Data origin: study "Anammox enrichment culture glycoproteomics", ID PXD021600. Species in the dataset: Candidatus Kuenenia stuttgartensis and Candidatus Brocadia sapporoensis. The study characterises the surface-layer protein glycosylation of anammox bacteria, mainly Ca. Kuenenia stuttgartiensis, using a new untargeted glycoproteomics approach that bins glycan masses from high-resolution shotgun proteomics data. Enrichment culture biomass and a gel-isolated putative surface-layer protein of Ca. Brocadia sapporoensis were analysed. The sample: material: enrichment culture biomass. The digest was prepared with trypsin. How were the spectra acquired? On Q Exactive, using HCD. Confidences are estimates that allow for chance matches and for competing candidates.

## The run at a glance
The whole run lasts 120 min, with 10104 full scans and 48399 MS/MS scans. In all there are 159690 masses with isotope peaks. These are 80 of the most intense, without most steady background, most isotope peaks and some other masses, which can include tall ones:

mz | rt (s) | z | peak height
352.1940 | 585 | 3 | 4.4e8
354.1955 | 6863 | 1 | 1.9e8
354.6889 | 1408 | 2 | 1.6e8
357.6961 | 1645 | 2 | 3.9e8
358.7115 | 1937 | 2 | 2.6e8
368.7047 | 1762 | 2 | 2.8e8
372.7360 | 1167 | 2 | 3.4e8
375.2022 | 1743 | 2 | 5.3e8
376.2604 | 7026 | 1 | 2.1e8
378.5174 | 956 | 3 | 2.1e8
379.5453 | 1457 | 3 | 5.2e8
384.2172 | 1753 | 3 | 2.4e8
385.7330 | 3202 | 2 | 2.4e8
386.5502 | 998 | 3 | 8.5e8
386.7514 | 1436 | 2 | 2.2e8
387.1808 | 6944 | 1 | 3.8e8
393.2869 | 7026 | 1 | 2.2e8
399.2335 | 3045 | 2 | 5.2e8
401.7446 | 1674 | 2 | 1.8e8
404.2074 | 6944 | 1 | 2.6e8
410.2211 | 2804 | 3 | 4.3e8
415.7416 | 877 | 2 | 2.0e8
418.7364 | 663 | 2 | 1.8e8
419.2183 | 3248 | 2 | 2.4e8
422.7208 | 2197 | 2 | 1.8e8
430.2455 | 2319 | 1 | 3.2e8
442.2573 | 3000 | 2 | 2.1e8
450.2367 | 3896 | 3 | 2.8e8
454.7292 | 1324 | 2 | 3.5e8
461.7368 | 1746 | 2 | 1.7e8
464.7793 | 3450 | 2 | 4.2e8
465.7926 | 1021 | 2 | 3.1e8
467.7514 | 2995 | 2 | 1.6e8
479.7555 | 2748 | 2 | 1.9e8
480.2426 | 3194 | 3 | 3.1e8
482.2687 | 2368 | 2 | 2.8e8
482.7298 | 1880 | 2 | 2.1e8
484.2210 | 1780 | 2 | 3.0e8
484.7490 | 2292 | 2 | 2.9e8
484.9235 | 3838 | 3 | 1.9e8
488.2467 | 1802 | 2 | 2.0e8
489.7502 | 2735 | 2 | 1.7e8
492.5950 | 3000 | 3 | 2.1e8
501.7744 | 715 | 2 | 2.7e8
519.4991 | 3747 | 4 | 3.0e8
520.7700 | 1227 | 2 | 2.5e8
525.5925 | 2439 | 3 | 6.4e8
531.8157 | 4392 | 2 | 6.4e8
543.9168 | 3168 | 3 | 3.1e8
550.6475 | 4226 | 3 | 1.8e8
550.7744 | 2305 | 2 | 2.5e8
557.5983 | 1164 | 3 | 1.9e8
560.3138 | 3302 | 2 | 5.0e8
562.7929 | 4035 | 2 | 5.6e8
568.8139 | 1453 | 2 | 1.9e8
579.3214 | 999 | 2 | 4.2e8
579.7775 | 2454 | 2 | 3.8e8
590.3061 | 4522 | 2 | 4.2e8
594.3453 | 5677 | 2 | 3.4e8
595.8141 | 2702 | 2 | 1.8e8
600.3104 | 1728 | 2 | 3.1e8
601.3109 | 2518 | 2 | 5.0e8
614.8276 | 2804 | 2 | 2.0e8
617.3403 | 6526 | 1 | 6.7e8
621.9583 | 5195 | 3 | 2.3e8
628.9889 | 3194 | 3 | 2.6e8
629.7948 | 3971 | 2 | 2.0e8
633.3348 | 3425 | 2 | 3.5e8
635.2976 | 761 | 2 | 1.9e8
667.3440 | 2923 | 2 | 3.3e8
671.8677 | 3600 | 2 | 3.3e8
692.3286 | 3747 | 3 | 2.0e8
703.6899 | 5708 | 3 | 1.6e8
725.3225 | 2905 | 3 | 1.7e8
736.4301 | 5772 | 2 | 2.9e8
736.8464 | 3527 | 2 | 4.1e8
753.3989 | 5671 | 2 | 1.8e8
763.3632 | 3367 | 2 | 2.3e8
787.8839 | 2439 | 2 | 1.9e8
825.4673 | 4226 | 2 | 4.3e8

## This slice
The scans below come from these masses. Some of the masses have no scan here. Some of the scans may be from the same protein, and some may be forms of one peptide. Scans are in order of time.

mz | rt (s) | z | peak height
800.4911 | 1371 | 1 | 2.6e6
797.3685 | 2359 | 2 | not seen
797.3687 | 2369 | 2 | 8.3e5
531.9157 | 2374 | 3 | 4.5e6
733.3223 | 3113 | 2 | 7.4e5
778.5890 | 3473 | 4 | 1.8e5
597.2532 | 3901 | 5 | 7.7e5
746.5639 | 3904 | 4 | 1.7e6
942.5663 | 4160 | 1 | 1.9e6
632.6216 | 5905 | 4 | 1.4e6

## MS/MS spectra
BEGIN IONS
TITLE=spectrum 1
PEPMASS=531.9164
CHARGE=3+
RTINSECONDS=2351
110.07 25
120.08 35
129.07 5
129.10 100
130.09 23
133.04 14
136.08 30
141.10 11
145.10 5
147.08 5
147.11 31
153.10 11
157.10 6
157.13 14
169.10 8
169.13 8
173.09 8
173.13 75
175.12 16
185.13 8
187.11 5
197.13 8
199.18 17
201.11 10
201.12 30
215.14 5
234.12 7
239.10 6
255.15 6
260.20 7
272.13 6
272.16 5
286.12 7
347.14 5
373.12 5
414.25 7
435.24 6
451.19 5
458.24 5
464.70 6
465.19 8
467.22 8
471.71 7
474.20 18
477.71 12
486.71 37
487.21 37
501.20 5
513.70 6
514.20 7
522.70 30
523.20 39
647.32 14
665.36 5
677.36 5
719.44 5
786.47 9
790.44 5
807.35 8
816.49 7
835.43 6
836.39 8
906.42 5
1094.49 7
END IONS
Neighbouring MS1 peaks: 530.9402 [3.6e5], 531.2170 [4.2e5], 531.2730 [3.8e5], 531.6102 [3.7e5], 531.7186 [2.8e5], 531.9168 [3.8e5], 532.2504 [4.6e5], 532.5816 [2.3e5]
Suggested sequence: TVAPMGMVC[Carbamidomethyl]PDC[Carbamidomethyl]KK
How sure: almost certain
From: Uncharacterized protein (KsCSTR_31520, Q1Q4X7, Kuenenia stuttgartiensis)
Labelled peaks: 129.10 (y1-H2O+); 130.09 (y1-NH3+); 133.04 (immonium C(cam)); 147.11 (y1+); 173.13 (a2+); 201.12 (b2+); 272.16 (b3+); 286.12 (int. PMG); 373.12 (int. C[Carbamidomethyl]PD); 435.24 (y3+); 647.32 (y5+); 807.35 (y6+); 906.42 (y7+); 1094.49 (y9+)

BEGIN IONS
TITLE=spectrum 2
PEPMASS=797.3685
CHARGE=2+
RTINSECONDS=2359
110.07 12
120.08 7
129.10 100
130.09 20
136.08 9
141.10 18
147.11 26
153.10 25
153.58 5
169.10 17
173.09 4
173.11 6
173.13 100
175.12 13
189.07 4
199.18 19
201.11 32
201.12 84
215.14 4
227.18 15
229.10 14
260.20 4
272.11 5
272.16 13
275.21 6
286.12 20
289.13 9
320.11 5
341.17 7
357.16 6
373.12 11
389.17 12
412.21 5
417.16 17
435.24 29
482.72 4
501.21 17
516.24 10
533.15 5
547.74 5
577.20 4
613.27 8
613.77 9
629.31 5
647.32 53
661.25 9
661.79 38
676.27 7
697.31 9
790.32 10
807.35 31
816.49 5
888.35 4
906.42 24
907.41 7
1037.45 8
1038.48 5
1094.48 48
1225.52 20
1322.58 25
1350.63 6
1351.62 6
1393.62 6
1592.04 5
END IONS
The same neutral mass as scan 1, at another charge and at about the same time. Recurring here: that scan's b2+, b3+, y1+, y3+, y5+, y6+, y7+ and y9+.
Suggested sequence: TVAPMGMVC[Carbamidomethyl]PDC[Carbamidomethyl]KK
How sure: almost certain
From: Uncharacterized protein (KsCSTR_31520, Q1Q4X7, Kuenenia stuttgartiensis)
Labelled peaks: 129.10 (y1-H2O+); 130.09 (y1-NH3+); 141.10 (int. AP-CO); 147.11 (y1+); 169.10 (int. AP); 173.13 (a2+); 189.07 (int. MG); 201.11 (int. PM-CO); 201.12 (b2+); 229.10 (int. PM); 272.16 (b3+); 275.21 (y2+); 286.12 (int. PMG); 289.13 (int. C[Carbamidomethyl]K); 320.11 (int. MGM); 357.16 (int. VC[Carbamidomethyl]P); 373.12 (int. C[Carbamidomethyl]PD); 417.16 (int. PMGM); 435.24 (y3+); 516.24 (int. PMGMV); 533.15 (int. C[Carbamidomethyl]PDC[Carbamidomethyl]); 547.74 (y9++); 613.27 (y10++); 613.77 (y10++ isotope); 629.31 (y5-H2O+); 647.32 (y5+); 661.79 (y11++); 676.27 (int. PMGMVC[Carbamidomethyl]); 697.31 (y12++); 790.32 (y6-NH3+); 807.35 (y6+); 906.42 (y7+); 1037.45 (y8+); 1094.48 (y9+); 1225.52 (y10+); 1322.58 (y11+); 1393.62 (y12+)

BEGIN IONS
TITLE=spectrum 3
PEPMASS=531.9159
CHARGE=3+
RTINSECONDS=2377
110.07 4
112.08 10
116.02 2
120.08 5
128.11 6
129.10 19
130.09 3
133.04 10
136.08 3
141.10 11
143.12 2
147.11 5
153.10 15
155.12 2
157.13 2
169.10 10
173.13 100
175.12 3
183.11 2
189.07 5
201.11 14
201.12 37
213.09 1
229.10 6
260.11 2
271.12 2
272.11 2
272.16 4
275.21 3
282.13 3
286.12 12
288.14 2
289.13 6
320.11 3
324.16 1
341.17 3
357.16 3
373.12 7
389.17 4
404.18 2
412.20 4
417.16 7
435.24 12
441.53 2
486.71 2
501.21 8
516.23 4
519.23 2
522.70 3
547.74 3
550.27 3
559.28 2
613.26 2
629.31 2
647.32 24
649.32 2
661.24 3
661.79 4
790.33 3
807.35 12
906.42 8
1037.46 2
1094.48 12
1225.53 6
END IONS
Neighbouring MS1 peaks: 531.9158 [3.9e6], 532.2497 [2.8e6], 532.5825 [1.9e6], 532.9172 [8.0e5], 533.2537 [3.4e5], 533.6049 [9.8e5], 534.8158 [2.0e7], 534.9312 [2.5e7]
Same precursor as scan 1 and at about the same time. Recurring here: scan 1's b2+, b3+, y1+, y3+, y5+, y6+, y7+ and y9+.
Suggested sequence: TVAPMGMVC[Carbamidomethyl]PDC[Carbamidomethyl]KK
How sure: almost certain
From: Uncharacterized protein (KsCSTR_31520, Q1Q4X7, Kuenenia stuttgartiensis)
Labelled peaks: 129.10 (y1-H2O+); 130.09 (y1-NH3+); 133.04 (immonium C(cam)); 141.10 (int. AP-CO); 147.11 (y1+); 169.10 (int. AP); 173.13 (a2+); 183.11 (b2-H2O+); 189.07 (int. MG); 201.11 (int. PM-CO); 201.12 (b2+); 213.09 (int. PD); 229.10 (int. PM); 260.11 (int. VC[Carbamidomethyl]); 272.16 (b3+); 275.21 (y2+); 286.12 (int. PMG); 288.14 (int. GMV); 289.13 (int. C[Carbamidomethyl]K); 320.11 (int. MGM); 324.16 (y5++); 357.16 (int. VC[Carbamidomethyl]P); 373.12 (int. C[Carbamidomethyl]PD); 404.18 (y6++); 417.16 (int. PMGM); 435.24 (y3+); 441.53 (y11+++); 501.21 (int. PDC[Carbamidomethyl]K); 516.23 (int. PMGMV); 547.74 (y9++); 550.27 (y4+); 613.26 (y10++); 629.31 (y5-H2O+); 647.32 (y5+); 661.79 (y11++); 790.33 (y6-NH3+); 807.35 (y6+); 906.42 (y7+); 1037.46 (y8+); 1094.48 (y9+); 1225.53 (y10+)

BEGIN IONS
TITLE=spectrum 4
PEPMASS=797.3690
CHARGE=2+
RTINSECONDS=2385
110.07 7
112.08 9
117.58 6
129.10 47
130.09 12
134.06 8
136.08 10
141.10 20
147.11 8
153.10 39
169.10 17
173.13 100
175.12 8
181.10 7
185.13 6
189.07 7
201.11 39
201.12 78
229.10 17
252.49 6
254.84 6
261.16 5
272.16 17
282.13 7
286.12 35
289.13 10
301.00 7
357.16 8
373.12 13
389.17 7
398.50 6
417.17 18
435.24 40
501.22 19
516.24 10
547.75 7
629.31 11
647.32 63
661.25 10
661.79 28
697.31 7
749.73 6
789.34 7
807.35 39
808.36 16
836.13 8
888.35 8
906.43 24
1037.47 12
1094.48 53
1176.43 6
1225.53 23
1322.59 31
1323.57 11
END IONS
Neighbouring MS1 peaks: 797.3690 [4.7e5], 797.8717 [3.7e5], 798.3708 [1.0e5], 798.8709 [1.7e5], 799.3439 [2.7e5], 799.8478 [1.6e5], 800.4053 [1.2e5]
Same precursor as scan 2 and at about the same time. Shared peaks include that scan's y7+, y8+, y9+, y9++, y10+, y11+, y11++ and y12++.
Suggested sequence: TVAPMGMVC[Carbamidomethyl]PDC[Carbamidomethyl]KK
How sure: almost certain
From: Uncharacterized protein (KsCSTR_31520, Q1Q4X7, Kuenenia stuttgartiensis)
Labelled peaks: 129.10 (y1-H2O+); 130.09 (y1-NH3+); 141.10 (int. AP-CO); 147.11 (y1+); 169.10 (int. AP); 173.13 (a2+); 189.07 (int. MG); 201.11 (int. PM-CO); 201.12 (b2+); 229.10 (int. PM); 272.16 (b3+); 286.12 (int. PMG); 289.13 (int. C[Carbamidomethyl]K); 357.16 (int. VC[Carbamidomethyl]P); 373.12 (int. C[Carbamidomethyl]PD); 417.17 (int. PMGM); 435.24 (y3+); 501.22 (int. PDC[Carbamidomethyl]K); 516.24 (int. PMGMV); 547.75 (y9++); 629.31 (y5-H2O+); 647.32 (y5+); 661.79 (y11++); 697.31 (y12++); 789.34 (y6-H2O+); 807.35 (y6+); 906.43 (y7+); 1037.47 (y8+); 1094.48 (y9+); 1225.53 (y10+); 1322.59 (y11+)

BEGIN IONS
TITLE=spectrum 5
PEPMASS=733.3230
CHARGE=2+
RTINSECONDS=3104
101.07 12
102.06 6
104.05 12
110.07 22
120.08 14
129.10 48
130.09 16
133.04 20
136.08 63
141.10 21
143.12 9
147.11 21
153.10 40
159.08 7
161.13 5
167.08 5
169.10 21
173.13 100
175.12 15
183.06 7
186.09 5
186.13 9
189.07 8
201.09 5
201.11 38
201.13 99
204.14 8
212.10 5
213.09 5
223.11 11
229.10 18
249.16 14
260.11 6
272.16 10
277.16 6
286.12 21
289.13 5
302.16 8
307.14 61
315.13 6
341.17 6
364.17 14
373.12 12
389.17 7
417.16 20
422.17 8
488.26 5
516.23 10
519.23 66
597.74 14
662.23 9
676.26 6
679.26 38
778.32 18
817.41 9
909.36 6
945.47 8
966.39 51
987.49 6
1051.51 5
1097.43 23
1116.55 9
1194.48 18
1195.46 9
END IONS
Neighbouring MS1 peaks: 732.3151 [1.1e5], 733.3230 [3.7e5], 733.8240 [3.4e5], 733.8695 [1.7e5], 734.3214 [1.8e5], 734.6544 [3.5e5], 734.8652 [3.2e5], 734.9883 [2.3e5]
Against scan 2, the neutral mass is about 128.09 Da lighter. Shared peaks include scan 2's b2+, b3+ and y1+. Moved by the same mass: scan 2's y3+ to 307.14 (y2+ here), y5+ to 519.23 (y4+ here), y6+ to 679.26 (y5+ here), y7+ to 778.32 (y6+ here), y8+ to 909.36 (y7+ here).
Suggested sequence: TVAPMGMVC[Carbamidomethyl]PDC[Carbamidomethyl]K
How sure: almost certain
From: Uncharacterized protein (KsCSTR_31520, Q1Q4X7, Kuenenia stuttgartiensis)
Labelled peaks: 104.05 (immonium M); 129.10 (y1-H2O+); 130.09 (y1-NH3+); 133.04 (immonium C(cam)); 141.10 (int. AP-CO); 147.11 (y1+); 169.10 (int. AP); 173.13 (a2+); 189.07 (int. MG); 201.11 (int. PM-CO); 201.13 (b2+); 213.09 (int. PD); 229.10 (int. PM); 260.11 (int. VC[Carbamidomethyl]); 272.16 (b3+); 286.12 (int. PMG); 289.13 (y2-H2O+); 307.14 (y2+); 373.12 (int. C[Carbamidomethyl]PD); 417.16 (int. PMGM); 422.17 (y3+); 516.23 (int. PMGMV); 519.23 (y4+); 597.74 (y10++); 662.23 (y5-NH3+); 676.26 (int. PMGMVC[Carbamidomethyl]); 679.26 (y5+); 778.32 (y6+); 909.36 (y7+); 966.39 (y8+); 1097.43 (y9+); 1194.48 (y10+)

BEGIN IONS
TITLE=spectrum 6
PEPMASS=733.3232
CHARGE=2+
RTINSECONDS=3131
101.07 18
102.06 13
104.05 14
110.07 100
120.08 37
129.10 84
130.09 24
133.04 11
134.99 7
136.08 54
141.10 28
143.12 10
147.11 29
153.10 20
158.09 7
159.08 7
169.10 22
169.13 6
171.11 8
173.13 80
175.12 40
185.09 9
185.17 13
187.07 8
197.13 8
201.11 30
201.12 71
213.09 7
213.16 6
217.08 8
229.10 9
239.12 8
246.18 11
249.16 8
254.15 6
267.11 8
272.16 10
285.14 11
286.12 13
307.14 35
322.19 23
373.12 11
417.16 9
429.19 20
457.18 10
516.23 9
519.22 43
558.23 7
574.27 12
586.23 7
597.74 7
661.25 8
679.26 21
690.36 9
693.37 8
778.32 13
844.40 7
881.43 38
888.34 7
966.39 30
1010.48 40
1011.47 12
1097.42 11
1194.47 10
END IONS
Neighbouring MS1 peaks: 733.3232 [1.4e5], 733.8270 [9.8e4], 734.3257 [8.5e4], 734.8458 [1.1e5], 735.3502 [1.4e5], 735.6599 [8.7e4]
Same precursor as scan 5 and at about the same time. Shared peaks include scan 5's y2+, y4+, y5+, y6+, y8+, y9+, y10+ and y10++.
Suggested sequence: TVAPMGMVC[Carbamidomethyl]PDC[Carbamidomethyl]K
How sure: almost certain
From: Uncharacterized protein (KsCSTR_31520, Q1Q4X7, Kuenenia stuttgartiensis)
Labelled peaks: 104.05 (immonium M); 129.10 (y1-H2O+); 130.09 (y1-NH3+); 133.04 (immonium C(cam)); 147.11 (y1+); 173.13 (a2+); 201.12 (b2+); 254.15 (b3-H2O+); 272.16 (b3+); 286.12 (int. PMG); 307.14 (y2+); 373.12 (int. C[Carbamidomethyl]PD); 417.16 (int. PMGM); 516.23 (int. PMGMV); 519.22 (y4+); 597.74 (y10++); 661.25 (y5-H2O+); 679.26 (y5+); 778.32 (y6+); 966.39 (y8+); 1097.42 (y9+); 1194.47 (y10+)

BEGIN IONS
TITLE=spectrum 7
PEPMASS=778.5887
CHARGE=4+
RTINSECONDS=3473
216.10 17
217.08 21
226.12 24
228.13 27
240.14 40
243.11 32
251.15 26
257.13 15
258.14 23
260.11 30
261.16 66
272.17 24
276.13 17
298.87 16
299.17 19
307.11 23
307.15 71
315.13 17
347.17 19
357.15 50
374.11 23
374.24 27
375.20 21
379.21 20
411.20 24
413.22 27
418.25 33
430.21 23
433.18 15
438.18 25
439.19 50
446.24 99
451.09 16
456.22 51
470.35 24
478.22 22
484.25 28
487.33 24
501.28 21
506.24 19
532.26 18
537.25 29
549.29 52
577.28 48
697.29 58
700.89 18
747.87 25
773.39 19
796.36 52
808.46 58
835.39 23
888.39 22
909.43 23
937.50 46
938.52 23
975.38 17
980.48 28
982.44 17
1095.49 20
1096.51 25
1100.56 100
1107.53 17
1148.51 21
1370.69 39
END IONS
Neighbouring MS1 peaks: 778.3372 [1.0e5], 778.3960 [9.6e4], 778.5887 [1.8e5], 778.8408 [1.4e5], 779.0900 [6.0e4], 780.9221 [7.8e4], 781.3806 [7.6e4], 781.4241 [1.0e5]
Suggested sequence: KEVSEFDVHHC[Carbamidomethyl]DEC[Carbamidomethyl]DKDALVC[Carbamidomethyl]VMC[Carbamidomethyl]K via the M+1 peak
How sure: highly likely
From: Uncharacterized protein (KsCSTR_31520, Q1Q4X7, Kuenenia stuttgartiensis)
Labelled peaks: 240.14 (b2-H2O+); 258.14 (b2+); 307.15 (y2+); 438.18 (y3+); 537.25 (y4+); 697.29 (y5+); 796.36 (y6+); 835.39 (b7+); 909.43 (y7+); 980.48 (y8+); 1095.49 (y9+)

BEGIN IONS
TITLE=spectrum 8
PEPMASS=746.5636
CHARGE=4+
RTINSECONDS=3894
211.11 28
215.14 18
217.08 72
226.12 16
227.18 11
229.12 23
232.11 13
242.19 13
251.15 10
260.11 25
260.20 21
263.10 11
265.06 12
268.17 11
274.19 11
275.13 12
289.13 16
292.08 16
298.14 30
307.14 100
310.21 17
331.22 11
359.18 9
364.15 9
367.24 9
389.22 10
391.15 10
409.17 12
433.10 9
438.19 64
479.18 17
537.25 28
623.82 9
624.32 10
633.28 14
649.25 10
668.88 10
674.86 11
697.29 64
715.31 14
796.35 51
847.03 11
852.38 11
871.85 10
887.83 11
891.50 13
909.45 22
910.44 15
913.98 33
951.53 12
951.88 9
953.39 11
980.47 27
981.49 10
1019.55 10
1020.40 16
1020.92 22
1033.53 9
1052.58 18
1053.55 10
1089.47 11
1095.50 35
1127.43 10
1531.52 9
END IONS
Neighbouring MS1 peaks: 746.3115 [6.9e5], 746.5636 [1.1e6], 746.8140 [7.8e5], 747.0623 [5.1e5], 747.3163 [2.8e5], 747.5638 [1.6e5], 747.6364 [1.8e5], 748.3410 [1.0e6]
Suggested sequence: EVSEFDVHHC[Carbamidomethyl]DEC[Carbamidomethyl]DKDALVC[Carbamidomethyl]VMC[Carbamidomethyl]K via the M+1 peak
How sure: almost certain
From: Uncharacterized protein (KsCSTR_31520, Q1Q4X7, Kuenenia stuttgartiensis)
Labelled peaks: 211.11 (b2-H2O+); 217.08 (int. SE); 229.12 (b2+); 232.11 (int. VC[Carbamidomethyl]-CO); 260.11 (int. VC[Carbamidomethyl]); 263.10 (int. FD); 275.13 (int. HH); 289.13 (y2-H2O+); 292.08 (int. MC[Carbamidomethyl]); 298.14 (b3-H2O+); 307.14 (y2+); 359.18 (int. VC[Carbamidomethyl]V); 364.15 (int. SEF); 391.15 (int. C[Carbamidomethyl]VM); 438.19 (y3+); 479.18 (int. SEFD); 537.25 (y4+); 697.29 (y5+); 796.35 (y6+); 951.88 (y15++); 980.47 (y8+); 1095.50 (y9+)

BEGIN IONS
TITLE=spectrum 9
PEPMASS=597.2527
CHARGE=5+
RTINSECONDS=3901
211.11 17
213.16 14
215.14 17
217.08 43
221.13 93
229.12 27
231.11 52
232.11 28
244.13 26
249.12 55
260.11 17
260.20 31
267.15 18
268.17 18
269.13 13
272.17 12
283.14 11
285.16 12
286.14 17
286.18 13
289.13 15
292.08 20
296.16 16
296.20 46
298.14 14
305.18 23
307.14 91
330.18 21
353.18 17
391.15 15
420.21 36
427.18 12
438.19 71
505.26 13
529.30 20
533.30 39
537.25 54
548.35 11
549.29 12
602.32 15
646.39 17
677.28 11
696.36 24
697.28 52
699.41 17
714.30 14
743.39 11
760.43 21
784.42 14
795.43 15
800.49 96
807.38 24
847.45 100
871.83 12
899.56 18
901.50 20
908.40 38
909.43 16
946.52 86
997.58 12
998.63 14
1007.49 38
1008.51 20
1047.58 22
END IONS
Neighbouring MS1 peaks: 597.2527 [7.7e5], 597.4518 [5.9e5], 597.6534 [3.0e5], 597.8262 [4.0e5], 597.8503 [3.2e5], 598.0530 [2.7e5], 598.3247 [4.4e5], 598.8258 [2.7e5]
Suggested sequence: EVSEFDVHHC[Carbamidomethyl]DEC[Carbamidomethyl]DKDALVC[Carbamidomethyl]VMC[Carbamidomethyl]K
How sure: highly likely
From: Uncharacterized protein (KsCSTR_31520, Q1Q4X7, Kuenenia stuttgartiensis)
Labelled peaks: 211.11 (b2-H2O+); 229.12 (b2+); 269.13 (y4++); 289.13 (y2-H2O+); 298.14 (b3-H2O+); 307.14 (y2+); 391.15 (int. C[Carbamidomethyl]VM); 427.18 (b4-H2O+); 438.19 (y3+); 537.25 (y4+); 697.28 (y5+); 909.43 (y7+)
Probably co-isolated: FTVSNIIDTGK, 2+, precursor 597.82. Ions: 249.12 (b2+); 305.18 (y3+); 420.21 (y4+); 533.30 (y5+); 847.45 (y8+); 946.52 (y9+)

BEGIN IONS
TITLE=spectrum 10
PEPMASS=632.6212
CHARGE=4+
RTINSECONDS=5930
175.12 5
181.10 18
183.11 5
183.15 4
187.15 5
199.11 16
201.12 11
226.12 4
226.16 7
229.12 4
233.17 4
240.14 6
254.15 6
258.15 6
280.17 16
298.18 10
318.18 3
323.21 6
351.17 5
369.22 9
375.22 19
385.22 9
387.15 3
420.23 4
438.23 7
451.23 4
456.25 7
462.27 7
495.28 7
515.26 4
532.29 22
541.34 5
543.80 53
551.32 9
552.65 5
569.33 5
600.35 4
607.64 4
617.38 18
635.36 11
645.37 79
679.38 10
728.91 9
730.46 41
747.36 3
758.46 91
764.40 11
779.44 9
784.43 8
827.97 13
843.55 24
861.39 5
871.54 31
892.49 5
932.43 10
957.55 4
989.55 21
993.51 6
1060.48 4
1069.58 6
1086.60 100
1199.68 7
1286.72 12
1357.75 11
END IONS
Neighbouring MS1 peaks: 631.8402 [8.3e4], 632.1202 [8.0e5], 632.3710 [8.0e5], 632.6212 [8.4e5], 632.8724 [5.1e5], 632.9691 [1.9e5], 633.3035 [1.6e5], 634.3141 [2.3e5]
Suggested sequence: unidentified

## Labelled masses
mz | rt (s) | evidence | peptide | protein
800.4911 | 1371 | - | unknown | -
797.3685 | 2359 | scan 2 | TVAPMGMVC[Carbamidomethyl]PDC[Carbamidomethyl]KK | Uncharacterized protein (Q1Q4X7)
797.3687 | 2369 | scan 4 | TVAPMGMVC[Carbamidomethyl]PDC[Carbamidomethyl]KK | Uncharacterized protein (Q1Q4X7)
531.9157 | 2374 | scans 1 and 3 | TVAPMGMVC[Carbamidomethyl]PDC[Carbamidomethyl]KK | Uncharacterized protein (Q1Q4X7)
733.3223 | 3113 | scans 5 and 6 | TVAPMGMVC[Carbamidomethyl]PDC[Carbamidomethyl]K | Uncharacterized protein (Q1Q4X7)
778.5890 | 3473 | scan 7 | KEVSEFDVHHC[Carbamidomethyl]DEC[Carbamidomethyl]DKDALVC[Carbamidomethyl]VMC[Carbamidomethyl]K via the M+1 peak | Uncharacterized protein (Q1Q4X7)
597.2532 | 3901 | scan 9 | EVSEFDVHHC[Carbamidomethyl]DEC[Carbamidomethyl]DKDALVC[Carbamidomethyl]VMC[Carbamidomethyl]K | Uncharacterized protein (Q1Q4X7)
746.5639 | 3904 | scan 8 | EVSEFDVHHC[Carbamidomethyl]DEC[Carbamidomethyl]DKDALVC[Carbamidomethyl]VMC[Carbamidomethyl]K via the M+1 peak | Uncharacterized protein (Q1Q4X7)
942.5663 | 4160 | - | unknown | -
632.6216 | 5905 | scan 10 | unknown | -

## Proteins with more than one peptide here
- Scans 1, 2, 3, 4, 5, 6, 7, 8 and 9: 4 peptides of Uncharacterized protein (KsCSTR_31520, Q1Q4X7, Kuenenia stuttgartiensis). These scans cover residues 71-108 of its 183 residues.